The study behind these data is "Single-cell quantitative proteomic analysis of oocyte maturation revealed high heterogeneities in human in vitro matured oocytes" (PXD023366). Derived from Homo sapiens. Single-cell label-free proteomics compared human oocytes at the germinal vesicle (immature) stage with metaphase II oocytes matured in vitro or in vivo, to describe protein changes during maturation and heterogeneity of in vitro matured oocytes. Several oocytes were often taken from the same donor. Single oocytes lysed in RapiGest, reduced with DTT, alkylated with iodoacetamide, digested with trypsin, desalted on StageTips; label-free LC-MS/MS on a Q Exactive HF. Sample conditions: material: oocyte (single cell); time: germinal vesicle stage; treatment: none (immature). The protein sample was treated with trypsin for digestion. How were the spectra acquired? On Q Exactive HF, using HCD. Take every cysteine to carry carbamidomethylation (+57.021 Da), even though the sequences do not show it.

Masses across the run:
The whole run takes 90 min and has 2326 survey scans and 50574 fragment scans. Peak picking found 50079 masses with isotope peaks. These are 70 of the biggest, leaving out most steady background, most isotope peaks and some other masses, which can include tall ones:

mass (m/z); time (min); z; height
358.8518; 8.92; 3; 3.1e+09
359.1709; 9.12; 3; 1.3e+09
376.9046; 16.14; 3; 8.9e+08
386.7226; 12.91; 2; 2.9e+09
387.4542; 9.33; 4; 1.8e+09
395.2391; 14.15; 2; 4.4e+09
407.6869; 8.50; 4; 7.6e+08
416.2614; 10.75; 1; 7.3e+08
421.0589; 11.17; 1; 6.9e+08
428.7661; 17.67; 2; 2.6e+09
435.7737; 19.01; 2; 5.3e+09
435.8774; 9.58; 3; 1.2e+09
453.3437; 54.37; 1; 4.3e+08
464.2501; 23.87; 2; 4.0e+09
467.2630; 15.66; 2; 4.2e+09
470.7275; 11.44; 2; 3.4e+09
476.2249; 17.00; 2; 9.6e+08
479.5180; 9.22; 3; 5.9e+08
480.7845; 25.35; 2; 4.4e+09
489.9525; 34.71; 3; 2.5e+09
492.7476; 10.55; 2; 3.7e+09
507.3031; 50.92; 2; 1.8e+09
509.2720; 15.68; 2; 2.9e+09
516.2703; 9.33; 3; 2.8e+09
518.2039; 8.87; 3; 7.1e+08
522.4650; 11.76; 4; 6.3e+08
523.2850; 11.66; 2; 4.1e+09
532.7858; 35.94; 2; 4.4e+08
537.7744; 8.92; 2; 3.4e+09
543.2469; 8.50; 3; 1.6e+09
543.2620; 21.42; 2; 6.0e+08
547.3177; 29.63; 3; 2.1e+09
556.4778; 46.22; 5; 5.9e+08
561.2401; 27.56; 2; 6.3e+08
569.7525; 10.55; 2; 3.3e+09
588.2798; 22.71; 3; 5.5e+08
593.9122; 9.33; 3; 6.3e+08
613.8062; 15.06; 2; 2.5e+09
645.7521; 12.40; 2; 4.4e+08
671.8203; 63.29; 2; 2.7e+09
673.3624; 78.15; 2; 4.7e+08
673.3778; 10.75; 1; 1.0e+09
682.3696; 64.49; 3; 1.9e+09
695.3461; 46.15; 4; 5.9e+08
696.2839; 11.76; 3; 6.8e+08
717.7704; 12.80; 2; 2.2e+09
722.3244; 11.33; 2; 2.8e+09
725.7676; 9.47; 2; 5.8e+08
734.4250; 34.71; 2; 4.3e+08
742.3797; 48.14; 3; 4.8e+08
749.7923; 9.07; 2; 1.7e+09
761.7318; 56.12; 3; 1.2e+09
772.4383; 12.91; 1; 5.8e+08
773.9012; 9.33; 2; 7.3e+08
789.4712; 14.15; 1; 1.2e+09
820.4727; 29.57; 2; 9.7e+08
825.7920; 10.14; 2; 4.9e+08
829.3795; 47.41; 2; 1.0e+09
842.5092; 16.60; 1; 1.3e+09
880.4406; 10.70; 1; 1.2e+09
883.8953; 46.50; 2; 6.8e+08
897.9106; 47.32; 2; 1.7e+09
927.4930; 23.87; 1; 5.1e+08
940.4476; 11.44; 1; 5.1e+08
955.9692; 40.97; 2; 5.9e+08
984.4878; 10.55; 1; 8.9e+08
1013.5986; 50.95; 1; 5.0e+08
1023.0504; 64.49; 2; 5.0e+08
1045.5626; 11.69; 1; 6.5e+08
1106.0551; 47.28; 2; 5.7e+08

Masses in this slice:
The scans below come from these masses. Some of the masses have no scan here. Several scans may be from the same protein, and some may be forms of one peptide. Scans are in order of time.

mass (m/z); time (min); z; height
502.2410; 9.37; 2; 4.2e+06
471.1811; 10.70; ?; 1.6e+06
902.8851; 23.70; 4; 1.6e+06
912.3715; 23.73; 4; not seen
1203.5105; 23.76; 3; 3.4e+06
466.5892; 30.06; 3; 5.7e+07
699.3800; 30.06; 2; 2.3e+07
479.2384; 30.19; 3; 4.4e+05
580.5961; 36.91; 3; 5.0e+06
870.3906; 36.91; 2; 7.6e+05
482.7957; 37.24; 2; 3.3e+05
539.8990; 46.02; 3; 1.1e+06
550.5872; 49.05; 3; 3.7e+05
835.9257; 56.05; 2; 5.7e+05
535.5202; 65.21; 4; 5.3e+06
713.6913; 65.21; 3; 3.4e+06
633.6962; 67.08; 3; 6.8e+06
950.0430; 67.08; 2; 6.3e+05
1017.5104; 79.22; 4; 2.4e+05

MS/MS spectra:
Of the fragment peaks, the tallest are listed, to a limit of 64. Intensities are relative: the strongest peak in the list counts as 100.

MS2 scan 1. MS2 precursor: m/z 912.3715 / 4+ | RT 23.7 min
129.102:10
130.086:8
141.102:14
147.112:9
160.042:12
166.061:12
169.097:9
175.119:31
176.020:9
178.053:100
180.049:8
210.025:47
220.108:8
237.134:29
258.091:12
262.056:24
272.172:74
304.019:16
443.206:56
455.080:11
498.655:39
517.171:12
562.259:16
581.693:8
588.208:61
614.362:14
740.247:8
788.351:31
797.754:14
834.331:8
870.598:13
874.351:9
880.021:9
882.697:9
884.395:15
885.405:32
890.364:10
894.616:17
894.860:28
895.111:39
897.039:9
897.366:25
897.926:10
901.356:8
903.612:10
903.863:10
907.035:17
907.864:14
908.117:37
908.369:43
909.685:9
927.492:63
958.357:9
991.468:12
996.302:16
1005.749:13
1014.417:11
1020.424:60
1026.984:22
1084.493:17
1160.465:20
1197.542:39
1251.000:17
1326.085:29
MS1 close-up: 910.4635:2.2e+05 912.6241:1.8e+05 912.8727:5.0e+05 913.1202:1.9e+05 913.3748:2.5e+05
Peak labels:
mz,ion
175.119,y1 +R
562.259,y5
788.351,y7 +PE
885.405,y8 +P
443.206,y8^2+
991.468,y19^2+
1026.984,y20^2+ +A
1084.493,y21^2+ +D
1197.542,y23^2+ +PE
1326.085,y25^2+ +PC
884.395,y25^3+
1020.424,y29^3+
894.616,y34^4+
169.097,b2 +AP
588.208,b6
996.302,b10
141.102,a2
907.864,precursor-18^4+
908.117,precursor-17^4+
517.171,internal PGSCD
894.860,y34^4+ isotope
895.111,y34^4+ 2nd isotope
908.369,precursor-17^4+ isotope
Top candidate: APGSCDPGTDPCPEDASTPRPPEASSSPPEGSQDR and a calcium ion in place of two protons (+37.947 Da), position not fixed by the fragments
Match probability: 0.40
Alternative assignments: something unlisted 0.60
Protein: Transducin-like enhancer protein 6 (TLE6, Q9H808), if the peptide is right

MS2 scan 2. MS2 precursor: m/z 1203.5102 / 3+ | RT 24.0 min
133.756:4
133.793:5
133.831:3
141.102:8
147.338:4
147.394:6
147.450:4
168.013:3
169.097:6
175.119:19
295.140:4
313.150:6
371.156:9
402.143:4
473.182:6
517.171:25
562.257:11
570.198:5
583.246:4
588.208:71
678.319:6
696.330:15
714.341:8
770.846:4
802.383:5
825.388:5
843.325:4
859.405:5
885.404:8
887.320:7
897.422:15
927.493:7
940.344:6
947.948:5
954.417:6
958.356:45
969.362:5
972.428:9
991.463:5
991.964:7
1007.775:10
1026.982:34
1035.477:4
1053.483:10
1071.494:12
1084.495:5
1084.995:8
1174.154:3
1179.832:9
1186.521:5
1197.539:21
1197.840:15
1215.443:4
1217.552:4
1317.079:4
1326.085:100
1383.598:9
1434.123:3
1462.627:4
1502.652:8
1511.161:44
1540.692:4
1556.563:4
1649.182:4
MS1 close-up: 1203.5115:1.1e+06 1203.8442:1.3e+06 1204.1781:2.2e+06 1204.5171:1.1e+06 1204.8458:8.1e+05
Peak labels:
mz,ion
175.119,y1 +R
562.257,y5
885.404,y8 +PPE
972.428,y9 +S
1540.692,y15
770.846,y15^2+
897.422,y17^2+ +PR
947.948,y18^2+ +T
991.463,y19^2+ +S
1026.982,y20^2+ +A
1084.495,y21^2+ +D
1197.539,y23^2+ +PE
1326.085,y25^2+ +PC
1383.598,y26^2+ +D
1434.123,y27^2+ +T
1462.627,y28^2+ +G
1511.161,y29^2+ +P
1179.832,y34^3+
169.097,b2 +AP
313.150,b4 +GS
473.182,b5 +C
588.208,b6 +D
843.325,b9 +PGT
958.356,b10 +D
1215.443,b12 +PC
1556.563,b15 +PED
1317.079,y25-18^2+
1502.652,y29-17^2+
295.140,b4-18
570.198,b6-18
940.344,b10-18
141.102,a2
1197.840,precursor-17^3+
371.156,internal DPGT
402.143,internal PGSC
517.171,internal PGSCD
991.964,y19^2+ isotope
1084.995,y21^2+ isotope
Top candidate: APGSCDPGTDPCPEDASTPRPPEASSSPPEGSQDR
Match probability: 0.98
Protein: Transducin-like enhancer protein 6 (TLE6, Q9H808)

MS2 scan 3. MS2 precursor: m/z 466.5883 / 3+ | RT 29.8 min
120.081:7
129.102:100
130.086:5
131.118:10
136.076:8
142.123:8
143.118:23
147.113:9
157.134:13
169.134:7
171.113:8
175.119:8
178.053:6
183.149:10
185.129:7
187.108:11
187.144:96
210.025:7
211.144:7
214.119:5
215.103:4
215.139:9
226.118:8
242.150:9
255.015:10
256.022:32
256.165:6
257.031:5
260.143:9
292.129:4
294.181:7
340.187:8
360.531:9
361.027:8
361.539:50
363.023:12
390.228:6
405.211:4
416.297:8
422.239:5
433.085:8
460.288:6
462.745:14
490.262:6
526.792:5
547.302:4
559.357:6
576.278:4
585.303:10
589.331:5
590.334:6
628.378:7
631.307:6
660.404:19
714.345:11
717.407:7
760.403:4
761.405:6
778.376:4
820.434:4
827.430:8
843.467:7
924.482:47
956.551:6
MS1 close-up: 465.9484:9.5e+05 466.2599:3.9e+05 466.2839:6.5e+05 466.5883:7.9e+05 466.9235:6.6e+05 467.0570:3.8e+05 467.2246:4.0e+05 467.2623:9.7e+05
Peak labels:
mz,ion
147.113,y1 +K
294.181,y2 +F
422.239,y3 +Q
585.303,y4 +Y
714.345,y5 +E
827.430,y6 +L
924.482,y7 +P
462.745,y7^2+
526.792,y8^2+ +K
215.139,b2 +TI
129.102,y1-18
130.086,y1-17
405.211,y3-17
187.144,a2
340.187,internal PLE
631.307,internal PLEYQ
778.376,internal PLEYQF
120.081,immonium F
136.076,immonium Y
Top candidate: TIMKPLEYQFK
Match probability: 0.99
Protein: Transducin-like enhancer protein 6 (TLE6, Q9H808)

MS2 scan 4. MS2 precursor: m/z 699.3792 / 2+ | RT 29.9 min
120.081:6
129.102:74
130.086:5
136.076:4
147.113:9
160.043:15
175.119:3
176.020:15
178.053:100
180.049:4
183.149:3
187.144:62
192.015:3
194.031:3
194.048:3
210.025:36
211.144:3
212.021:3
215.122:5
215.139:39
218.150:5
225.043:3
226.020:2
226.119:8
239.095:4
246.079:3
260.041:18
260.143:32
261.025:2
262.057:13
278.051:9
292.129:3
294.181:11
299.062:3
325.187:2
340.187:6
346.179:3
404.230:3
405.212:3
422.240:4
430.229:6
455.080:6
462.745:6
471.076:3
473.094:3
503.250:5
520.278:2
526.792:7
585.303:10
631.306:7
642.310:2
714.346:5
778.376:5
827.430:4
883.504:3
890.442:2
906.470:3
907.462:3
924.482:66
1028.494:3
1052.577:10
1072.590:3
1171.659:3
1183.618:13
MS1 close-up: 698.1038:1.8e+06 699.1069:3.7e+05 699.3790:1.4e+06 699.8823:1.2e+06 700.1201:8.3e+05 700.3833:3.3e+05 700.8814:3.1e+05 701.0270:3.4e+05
The same neutral mass as scan 3, in a different charge state and at about the same time. Recurring here: scan 3's y2, y3, y4, y5, y6, y7, y7^2+ and y8^2+.
Peak labels:
mz,ion
147.113,y1 +K
294.181,y2 +F
422.240,y3 +Q
585.303,y4 +Y
714.346,y5 +E
827.430,y6 +L
924.482,y7 +P
462.745,y7^2+
1052.577,y8 +K
526.792,y8^2+
1183.618,y9 +M
215.139,b2 +TI
346.179,b3 +M
129.102,y1-18
130.086,y1-17
404.230,y3-18
405.212,y3-17
906.470,y7-18
907.462,y7-17
187.144,a2
340.187,internal PLE
503.250,internal PLEY
631.306,internal PLEYQ
778.376,internal PLEYQF
120.081,immonium F
136.076,immonium Y
Top candidate: TIMKPLEYQFK
Match probability: 0.99
Protein: Transducin-like enhancer protein 6 (TLE6, Q9H808)

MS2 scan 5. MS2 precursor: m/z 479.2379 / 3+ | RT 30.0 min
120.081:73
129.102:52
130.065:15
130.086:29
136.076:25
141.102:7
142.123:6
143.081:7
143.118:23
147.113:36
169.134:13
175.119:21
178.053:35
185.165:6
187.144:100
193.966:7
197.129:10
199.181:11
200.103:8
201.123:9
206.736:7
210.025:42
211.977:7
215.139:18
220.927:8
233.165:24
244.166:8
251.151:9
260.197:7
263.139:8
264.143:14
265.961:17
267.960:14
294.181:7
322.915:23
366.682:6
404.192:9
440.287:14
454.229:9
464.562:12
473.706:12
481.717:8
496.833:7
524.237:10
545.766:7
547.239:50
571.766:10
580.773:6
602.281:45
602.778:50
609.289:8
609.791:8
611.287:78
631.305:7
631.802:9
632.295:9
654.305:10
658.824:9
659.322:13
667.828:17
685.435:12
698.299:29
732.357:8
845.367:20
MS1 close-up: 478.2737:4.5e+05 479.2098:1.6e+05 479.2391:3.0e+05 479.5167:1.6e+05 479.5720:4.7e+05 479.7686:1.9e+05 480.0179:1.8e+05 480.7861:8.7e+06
Relative to scan 4, the neutral mass is about 37.95 Da heavier. The peaks in common include scan 4's b2, y1 and y2. Shifted by that mass, divided by the ion's charge: scan 4's y7^2+ to 481.717, y8^2+ to 545.766.
Peak labels:
mz,ion
147.113,y1 +K
294.181,y2 +F
481.717,y7^2+
545.766,y8^2+ +K
611.287,y9^2+ +M
667.828,y10^2+ +I
215.139,b2 +TI
571.766,b9^2+
129.102,y1-18
130.086,y1-17
602.281,y9-18^2+
602.778,y9-17^2+
658.824,y10-18^2+
197.129,b2-18
187.144,a2
120.081,immonium F
136.076,immonium Y
659.322,y10-18^2+ isotope
Top candidate: TIMKPLEYQFK plus a calcium ion in place of two protons (+37.947 Da), site not determined
Match probability: 0.90
Protein: Transducin-like enhancer protein 6 (TLE6, Q9H808)

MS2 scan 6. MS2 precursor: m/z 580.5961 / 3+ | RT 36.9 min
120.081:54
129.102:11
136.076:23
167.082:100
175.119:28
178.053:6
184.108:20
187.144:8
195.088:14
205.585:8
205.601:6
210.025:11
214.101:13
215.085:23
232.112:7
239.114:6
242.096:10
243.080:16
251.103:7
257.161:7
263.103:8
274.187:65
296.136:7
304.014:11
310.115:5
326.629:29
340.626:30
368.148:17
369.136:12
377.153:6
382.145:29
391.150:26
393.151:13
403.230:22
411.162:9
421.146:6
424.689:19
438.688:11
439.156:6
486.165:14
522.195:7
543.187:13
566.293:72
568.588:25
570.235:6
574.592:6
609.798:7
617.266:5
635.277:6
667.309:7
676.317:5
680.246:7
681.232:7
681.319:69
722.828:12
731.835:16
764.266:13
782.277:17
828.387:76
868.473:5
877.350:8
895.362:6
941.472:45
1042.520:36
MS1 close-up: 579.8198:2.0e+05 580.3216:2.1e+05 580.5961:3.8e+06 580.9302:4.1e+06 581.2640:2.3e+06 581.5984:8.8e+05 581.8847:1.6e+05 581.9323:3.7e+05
Peak labels:
mz,ion
175.119,y1 +R
274.187,y2 +V
403.230,y3 +E
566.293,y4 +Y
681.319,y5 +D
828.387,y6 +F
941.472,y7 +L
1042.520,y8 +T
676.317,y11^2+ +DGH
257.161,y2-17
609.798,y10-18^2+
667.309,y11-18^2+
731.835,y12-18^2+
242.096,b2-18
243.080,b2-17
486.165,b4-18
543.187,b5-18
680.246,b6-18
681.232,b6-17
340.626,b6-18^2+
782.277,b7-17
391.150,b7-18^2+
895.362,b8-17
232.112,a2
574.592,precursor-18^3+
195.088,internal GH
239.114,internal HT
263.103,internal FD
296.136,internal GHT
310.115,internal DGH
411.162,internal DGHT
439.156,internal EDGH
120.081,immonium F
136.076,immonium Y
Top candidate: QMEDGHTLFDYEVR
Match probability: 0.99
Protein: E3 ubiquitin-protein ligase UHRF1 (UHRF1, Q96T88)

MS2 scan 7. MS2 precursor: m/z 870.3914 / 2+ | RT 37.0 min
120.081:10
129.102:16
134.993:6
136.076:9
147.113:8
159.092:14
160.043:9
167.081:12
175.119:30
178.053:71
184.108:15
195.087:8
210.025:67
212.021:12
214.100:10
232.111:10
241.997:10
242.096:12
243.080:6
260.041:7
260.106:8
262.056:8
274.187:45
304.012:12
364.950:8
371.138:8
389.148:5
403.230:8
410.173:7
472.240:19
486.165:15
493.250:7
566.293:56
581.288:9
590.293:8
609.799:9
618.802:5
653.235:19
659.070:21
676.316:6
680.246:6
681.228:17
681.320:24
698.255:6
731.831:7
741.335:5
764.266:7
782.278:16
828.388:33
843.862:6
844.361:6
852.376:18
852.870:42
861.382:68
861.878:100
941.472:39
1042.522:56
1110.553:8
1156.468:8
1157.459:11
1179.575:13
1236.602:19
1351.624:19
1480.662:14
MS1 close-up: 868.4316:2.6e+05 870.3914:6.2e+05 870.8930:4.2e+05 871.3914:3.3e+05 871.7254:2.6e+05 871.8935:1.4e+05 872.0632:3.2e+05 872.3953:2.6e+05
Same neutral mass as scan 6, at another charge and at about the same time. Shared peaks include scan 6's y2, y3, y4, y5, y6, y7, y8 and y11^2+.
Peak labels:
mz,ion
175.119,y1 +R
274.187,y2 +V
403.230,y3 +E
566.293,y4 +Y
681.320,y5 +D
828.388,y6 +F
941.472,y7 +L
1042.522,y8 +T
1179.575,y9 +H
590.293,y9^2+
1236.602,y10 +G
618.802,y10^2+
1351.624,y11 +D
676.316,y11^2+
1480.662,y12 +E
260.106,b2 +QM
389.148,b3 +E
698.255,b6 +DGH
581.288,y9-18^2+
609.799,y10-18^2+
731.831,y12-18^2+
242.096,b2-18
243.080,b2-17
371.138,b3-18
486.165,b4-18
680.246,b6-18
681.228,b6-17
782.278,b7-17
1156.468,b10-18
1157.459,b10-17
232.111,a2
861.382,precursor-18^2+
861.878,precursor-17^2+
195.087,internal GH
120.081,immonium F
136.076,immonium Y
Top candidate: QMEDGHTLFDYEVR
Match probability: 0.99
Protein: E3 ubiquitin-protein ligase UHRF1 (UHRF1, Q96T88)

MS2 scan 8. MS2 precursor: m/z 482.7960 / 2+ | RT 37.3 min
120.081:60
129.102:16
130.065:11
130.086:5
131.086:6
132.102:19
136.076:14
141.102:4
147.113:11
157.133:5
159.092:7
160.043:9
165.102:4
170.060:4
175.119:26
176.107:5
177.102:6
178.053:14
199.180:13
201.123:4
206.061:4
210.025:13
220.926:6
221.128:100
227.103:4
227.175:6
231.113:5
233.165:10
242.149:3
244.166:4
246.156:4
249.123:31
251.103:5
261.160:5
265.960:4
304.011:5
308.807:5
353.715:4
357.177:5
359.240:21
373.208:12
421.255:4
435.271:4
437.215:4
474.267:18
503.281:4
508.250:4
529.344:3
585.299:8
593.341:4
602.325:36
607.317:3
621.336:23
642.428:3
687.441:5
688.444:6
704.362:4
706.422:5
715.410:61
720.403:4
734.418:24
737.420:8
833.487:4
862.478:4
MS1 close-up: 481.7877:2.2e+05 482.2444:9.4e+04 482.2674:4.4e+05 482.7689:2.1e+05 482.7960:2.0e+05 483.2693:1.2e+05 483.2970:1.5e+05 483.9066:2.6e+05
Peak labels:
mz,ion
132.102,y1 +L
227.175,b2 +IL
435.271,b4 +AH
621.336,b6 +GE
734.418,b7 +L
833.487,b8 +V
720.403,y7-18
199.180,a2
593.341,a6
706.422,a7
Top candidate: ILAHGELVL
Match probability: 0.70
Alternative assignments: something unlisted 0.30
Protein: Transducin-like enhancer protein 6 (TLE6, Q9H808), if the peptide is right

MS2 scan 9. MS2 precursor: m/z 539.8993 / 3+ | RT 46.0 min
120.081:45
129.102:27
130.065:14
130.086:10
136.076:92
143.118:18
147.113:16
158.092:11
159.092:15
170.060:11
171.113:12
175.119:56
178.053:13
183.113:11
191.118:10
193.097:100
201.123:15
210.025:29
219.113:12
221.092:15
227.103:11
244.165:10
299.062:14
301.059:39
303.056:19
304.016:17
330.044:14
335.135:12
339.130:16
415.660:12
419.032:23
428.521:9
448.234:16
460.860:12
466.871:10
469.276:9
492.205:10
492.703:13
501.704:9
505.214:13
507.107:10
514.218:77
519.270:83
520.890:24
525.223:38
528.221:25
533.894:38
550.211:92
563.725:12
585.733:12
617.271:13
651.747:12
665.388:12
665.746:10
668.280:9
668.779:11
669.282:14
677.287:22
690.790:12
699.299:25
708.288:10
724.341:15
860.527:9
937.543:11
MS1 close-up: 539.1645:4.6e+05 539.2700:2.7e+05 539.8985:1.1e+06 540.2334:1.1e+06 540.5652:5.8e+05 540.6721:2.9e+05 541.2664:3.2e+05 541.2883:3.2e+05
Peak labels:
mz,ion
175.119,y1 +R
448.234,y3 +CL
519.270,y4 +A
585.733,y10^2+
428.521,y11^3+ +I
699.299,y12^2+ +N
520.890,y13^3+ +Y
221.092,b2 +GY
335.135,b3 +N
158.092,y1-17
690.790,y12-17^2+
617.271,b5-17
193.097,a2
533.894,precursor-18^3+
136.076,immonium Y
159.092,immonium W
Top candidate: GYNIWTGGPDACLR with a calcium ion in place of two protons (+37.947 Da) (unlocalised)
Match probability: 0.90
Protein: Transducin-like enhancer protein 6 (TLE6, Q9H808)

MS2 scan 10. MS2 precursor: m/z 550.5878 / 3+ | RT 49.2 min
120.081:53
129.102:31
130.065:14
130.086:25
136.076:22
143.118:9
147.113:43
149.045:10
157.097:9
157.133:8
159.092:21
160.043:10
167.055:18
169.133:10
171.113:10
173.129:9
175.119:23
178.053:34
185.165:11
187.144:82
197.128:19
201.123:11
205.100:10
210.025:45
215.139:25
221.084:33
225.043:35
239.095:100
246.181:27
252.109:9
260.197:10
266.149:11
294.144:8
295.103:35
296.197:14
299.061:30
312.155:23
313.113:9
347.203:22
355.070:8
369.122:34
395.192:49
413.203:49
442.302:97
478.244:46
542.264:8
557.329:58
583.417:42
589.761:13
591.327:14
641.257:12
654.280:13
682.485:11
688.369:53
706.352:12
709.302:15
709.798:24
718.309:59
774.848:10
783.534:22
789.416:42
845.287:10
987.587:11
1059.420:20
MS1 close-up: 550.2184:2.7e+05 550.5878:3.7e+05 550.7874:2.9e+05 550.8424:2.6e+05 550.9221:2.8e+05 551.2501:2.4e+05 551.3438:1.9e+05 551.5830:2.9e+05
Peak labels:
mz,ion
175.119,y1 +R
347.203,y3 +AT
478.244,y4 +M
591.327,y5 +I
706.352,y6 +D
589.761,y10^2+
654.280,y11^2+ +E
718.309,y12^2+ +Q
774.848,y13^2+ +L
215.139,b2 +TL
1059.420,b9
709.302,y12-18^2+
709.798,y12-17^2+
197.128,b2-18
187.144,a2
120.081,immonium F
Top candidate: TLQESSFEDIMATR + a sodium ion in place of a proton (+21.982 Da) (site open)
Match probability: 0.90
Protein: Transducin-like enhancer protein 6 (TLE6, Q9H808)

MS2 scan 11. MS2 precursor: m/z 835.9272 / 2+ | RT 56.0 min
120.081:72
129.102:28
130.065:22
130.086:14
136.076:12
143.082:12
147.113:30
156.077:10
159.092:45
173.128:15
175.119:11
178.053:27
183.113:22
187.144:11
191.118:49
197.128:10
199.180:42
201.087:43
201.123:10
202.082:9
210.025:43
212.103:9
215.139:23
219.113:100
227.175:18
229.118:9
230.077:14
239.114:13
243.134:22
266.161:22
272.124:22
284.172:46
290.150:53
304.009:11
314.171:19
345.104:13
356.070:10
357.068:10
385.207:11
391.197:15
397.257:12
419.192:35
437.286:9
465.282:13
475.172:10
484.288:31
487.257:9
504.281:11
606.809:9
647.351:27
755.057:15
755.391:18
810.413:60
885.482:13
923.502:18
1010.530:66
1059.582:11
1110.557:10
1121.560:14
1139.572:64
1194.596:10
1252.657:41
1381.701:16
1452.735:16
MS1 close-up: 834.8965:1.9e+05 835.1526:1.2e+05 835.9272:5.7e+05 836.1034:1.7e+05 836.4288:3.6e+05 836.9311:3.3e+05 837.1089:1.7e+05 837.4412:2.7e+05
Peak labels:
mz,ion
147.113,y1 +K
284.172,y2 +H
397.257,y3 +L
484.288,y4 +S
647.351,y5 +Y
810.413,y6 +Y
923.502,y7 +I
1010.530,y8 +S
1139.572,y9 +E
1252.657,y10 +L
1381.701,y11 +E
1452.735,y12 +A
219.113,b2 +FA
290.150,b3 +A
419.192,b4 +E
129.102,y1-18
130.086,y1-17
266.161,y2-18
1121.560,y9-18
191.118,a2
391.197,a4
143.082,internal AA
173.128,internal SI-28
183.113,internal SI-18
201.087,internal AE
201.123,internal SI
215.139,internal EL-28
243.134,internal EL
272.124,internal AAE
314.171,internal AEL
385.207,internal AAEL
120.081,immonium F
136.076,immonium Y
Top candidate: FAAELESIYYSLHK
Match probability: 0.99
Protein: Transducin-like enhancer protein 6 (TLE6, Q9H808)

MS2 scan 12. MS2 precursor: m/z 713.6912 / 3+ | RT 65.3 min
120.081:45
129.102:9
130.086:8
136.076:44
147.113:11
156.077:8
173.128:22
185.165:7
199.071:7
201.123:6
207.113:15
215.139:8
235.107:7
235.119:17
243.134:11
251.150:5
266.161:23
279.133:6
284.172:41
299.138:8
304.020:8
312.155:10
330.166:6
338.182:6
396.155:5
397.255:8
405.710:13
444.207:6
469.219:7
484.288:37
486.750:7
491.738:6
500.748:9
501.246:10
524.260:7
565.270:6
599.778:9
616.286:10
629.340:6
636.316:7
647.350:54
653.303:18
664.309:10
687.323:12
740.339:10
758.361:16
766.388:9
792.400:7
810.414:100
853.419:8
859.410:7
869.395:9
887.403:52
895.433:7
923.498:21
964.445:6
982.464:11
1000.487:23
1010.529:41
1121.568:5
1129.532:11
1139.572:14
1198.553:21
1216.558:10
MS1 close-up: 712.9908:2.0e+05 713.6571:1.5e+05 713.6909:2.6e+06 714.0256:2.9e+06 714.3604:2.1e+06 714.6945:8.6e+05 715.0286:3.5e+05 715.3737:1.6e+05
Relative to scan 11, the neutral mass is about 468.21 Da heavier. Recurring here: scan 11's y2, y3, y4, y5, y6, y7, y8 and y9. Moved by the same mass: that scan's b2 to 687.323 (b6 here), b3 to 758.361 (b7 here), b4 to 887.403 (b8 here).
Peak labels:
mz,ion
147.113,y1 +K
284.172,y2 +H
397.255,y3 +L
484.288,y4 +S
647.350,y5 +Y
810.414,y6 +Y
405.710,y6^2+
923.498,y7 +I
1010.529,y8 +S
1139.572,y9 +E
235.107,b2 +FS
469.219,b4 +PH
616.286,b5 +F
687.323,b6 +A
758.361,b7 +A
887.403,b8 +E
444.207,b8^2+
1000.487,b9 +L
500.748,b9^2+
1129.532,b10 +E
565.270,b10^2+
1216.558,b11 +S
129.102,y1-18
130.086,y1-17
266.161,y2-18
629.340,y5-18
792.400,y6-18
1121.568,y9-18
869.395,b8-18
491.738,b9-18^2+
1198.553,b11-18
599.778,b11-18^2+
207.113,a2
859.410,a8
173.128,internal SI-28
201.123,internal SI
215.139,internal EL-28
235.119,internal PH
243.134,internal EL
251.150,internal LH
312.155,internal LES-18
330.166,internal LES
338.182,internal SLH
501.246,internal YSLH
524.260,internal PHFAA
653.303,internal PHFAAE
120.081,immonium F
136.076,immonium Y
Top candidate: FSPHFAAELESIYYSLHK
Match probability: 0.99
Protein: Transducin-like enhancer protein 6 (TLE6, Q9H808)

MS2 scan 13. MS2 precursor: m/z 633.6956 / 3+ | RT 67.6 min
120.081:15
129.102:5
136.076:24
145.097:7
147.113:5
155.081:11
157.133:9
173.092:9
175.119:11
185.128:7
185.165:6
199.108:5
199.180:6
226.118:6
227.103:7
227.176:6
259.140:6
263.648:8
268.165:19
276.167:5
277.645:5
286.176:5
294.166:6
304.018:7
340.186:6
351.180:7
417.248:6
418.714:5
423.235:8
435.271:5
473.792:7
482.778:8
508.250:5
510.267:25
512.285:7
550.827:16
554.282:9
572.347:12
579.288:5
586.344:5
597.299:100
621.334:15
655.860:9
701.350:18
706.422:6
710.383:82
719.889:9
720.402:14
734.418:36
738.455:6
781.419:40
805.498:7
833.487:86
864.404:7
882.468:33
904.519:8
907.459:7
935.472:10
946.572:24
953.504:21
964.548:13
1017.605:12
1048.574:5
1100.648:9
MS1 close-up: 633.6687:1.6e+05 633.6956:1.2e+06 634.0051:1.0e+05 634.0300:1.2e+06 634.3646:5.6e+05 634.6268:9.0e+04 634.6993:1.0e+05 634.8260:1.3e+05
Peak labels:
mz,ion
175.119,y1 +R
276.167,y2 +T
423.235,y3 +F
510.267,y4 +S
597.299,y5 +S
710.383,y6 +I
781.419,y7 +A
882.468,y8 +T
953.504,y9 +A
227.176,b2 +IL
435.271,b4 +AH
621.334,b6 +GE
734.418,b7 +L
833.487,b8 +V
417.248,b8^2+
946.572,b9 +L
473.792,b9^2+
1017.605,b10 +A
259.140,y2-17
579.288,y5-18
1048.574,y10-18
1100.648,b11-18
550.827,b11-18^2+
586.344,b12-18^2+
199.180,a2
706.422,a7
145.097,internal AT-28
155.081,internal AT-18
157.133,internal LA-28
173.092,internal AT
185.128,internal LA
268.165,internal LAT-18
286.176,internal LAT
120.081,immonium F
Top candidate: ILAHGELVLATAISSFTR
Match probability: 0.99
Protein: Transducin-like enhancer protein 6 (TLE6, Q9H808)

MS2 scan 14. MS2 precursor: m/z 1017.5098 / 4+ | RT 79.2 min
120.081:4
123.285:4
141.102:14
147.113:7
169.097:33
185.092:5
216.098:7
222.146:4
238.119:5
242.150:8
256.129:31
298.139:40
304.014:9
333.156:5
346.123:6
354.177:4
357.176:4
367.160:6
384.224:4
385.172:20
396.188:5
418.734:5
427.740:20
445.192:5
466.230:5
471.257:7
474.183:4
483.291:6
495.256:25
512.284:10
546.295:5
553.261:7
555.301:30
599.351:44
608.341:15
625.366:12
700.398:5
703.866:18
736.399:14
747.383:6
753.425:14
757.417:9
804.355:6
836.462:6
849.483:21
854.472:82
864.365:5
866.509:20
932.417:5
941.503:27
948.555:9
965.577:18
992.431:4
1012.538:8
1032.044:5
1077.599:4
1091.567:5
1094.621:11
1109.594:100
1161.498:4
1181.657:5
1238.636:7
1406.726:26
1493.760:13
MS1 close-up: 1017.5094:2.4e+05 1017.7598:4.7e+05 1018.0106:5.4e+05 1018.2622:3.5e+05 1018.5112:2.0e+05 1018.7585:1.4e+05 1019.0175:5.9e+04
Peak labels:
mz,ion
147.113,y1 +K
599.351,y5
700.398,y6 +T
757.417,y7 +G
854.472,y8 +P
427.740,y8^2+
941.503,y9 +S
471.257,y9^2+
1012.538,y10 +A
1109.594,y11 +P
555.301,y11^2+
1238.636,y12 +E
1406.726,y14 +PA
703.866,y14^2+
1493.760,y15 +S
747.383,y15^2+
242.150,b2 +QI
512.284,b5 +GNV
625.366,b6 +L
753.425,b7 +Q
866.509,b8 +I
965.577,b9 +V
1094.621,b10 +E
1181.657,b11 +S
836.462,y8-18
418.734,y8-18^2+
546.295,y11-18^2+
396.188,b4-17
495.256,b5-17
608.341,b6-17
736.399,b7-17
849.483,b8-17
948.555,b9-17
1077.599,b10-17
141.102,internal PA-28
169.097,internal PA
185.092,internal SP
216.098,internal SQ
238.119,internal SPA-18
256.129,internal SPA
298.139,internal PAE
333.156,internal QGF
346.123,internal SEE
354.177,internal PQQ
384.224,internal IGNV
385.172,internal SPAE
445.192,internal SEEV
466.230,internal PAEPA
474.183,internal QSEE
553.261,internal PAEPAS
120.081,immonium F
Top candidate: QIGNVLQIVESCSQLQGFQSEEVSPAEPASPGTPQQVK
Match probability: 0.99
Protein: Transducin-like enhancer protein 6 (TLE6, Q9H808)

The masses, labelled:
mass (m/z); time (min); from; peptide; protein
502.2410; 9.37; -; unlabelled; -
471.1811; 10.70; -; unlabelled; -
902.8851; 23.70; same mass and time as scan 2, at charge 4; APGSCDPGTDPCPEDASTPRPPEASSSPPEGSQDR; TLE6
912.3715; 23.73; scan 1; APGSCDPGTDPCPEDASTPRPPEASSSPPEGSQDR and a calcium ion in place of two protons (+37.947 Da), position not fixed by the fragments (only a guess); TLE6, if the peptide is right
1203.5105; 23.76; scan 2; APGSCDPGTDPCPEDASTPRPPEASSSPPEGSQDR; TLE6
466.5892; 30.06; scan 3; TIMKPLEYQFK; TLE6
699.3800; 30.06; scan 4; TIMKPLEYQFK; TLE6
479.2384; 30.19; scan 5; TIMKPLEYQFK with a calcium ion in place of two protons (+37.947 Da) (unlocalised); TLE6
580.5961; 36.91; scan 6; QMEDGHTLFDYEVR; UHRF1
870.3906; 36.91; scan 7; QMEDGHTLFDYEVR; UHRF1
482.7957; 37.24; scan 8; ILAHGELVL (uncertain); TLE6, if the peptide is right
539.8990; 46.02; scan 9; GYNIWTGGPDACLR and a calcium ion in place of two protons (+37.947 Da), position not fixed by the fragments; TLE6
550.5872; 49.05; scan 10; TLQESSFEDIMATR and a sodium ion in place of a proton (+21.982 Da), position not fixed by the fragments; TLE6
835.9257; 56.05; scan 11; FAAELESIYYSLHK; TLE6
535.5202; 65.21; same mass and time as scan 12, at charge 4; FSPHFAAELESIYYSLHK; TLE6
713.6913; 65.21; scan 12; FSPHFAAELESIYYSLHK; TLE6
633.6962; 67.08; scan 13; ILAHGELVLATAISSFTR; TLE6
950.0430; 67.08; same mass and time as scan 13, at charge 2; ILAHGELVLATAISSFTR; TLE6
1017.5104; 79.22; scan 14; QIGNVLQIVESCSQLQGFQSEEVSPAEPASPGTPQQVK; TLE6

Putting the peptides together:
- Scans 2, 3, 4, 5, 9, 10, 11, 12, 13 and 14: 8 peptides of Transducin-like enhancer protein 6 (TLE6, Q9H808). These scans cover residues 46-63, 74-111, 114-127, 192-226, 282-299, 431-444 and 450-460 of its 572 residues. Scans 1 and 8 may belong here too.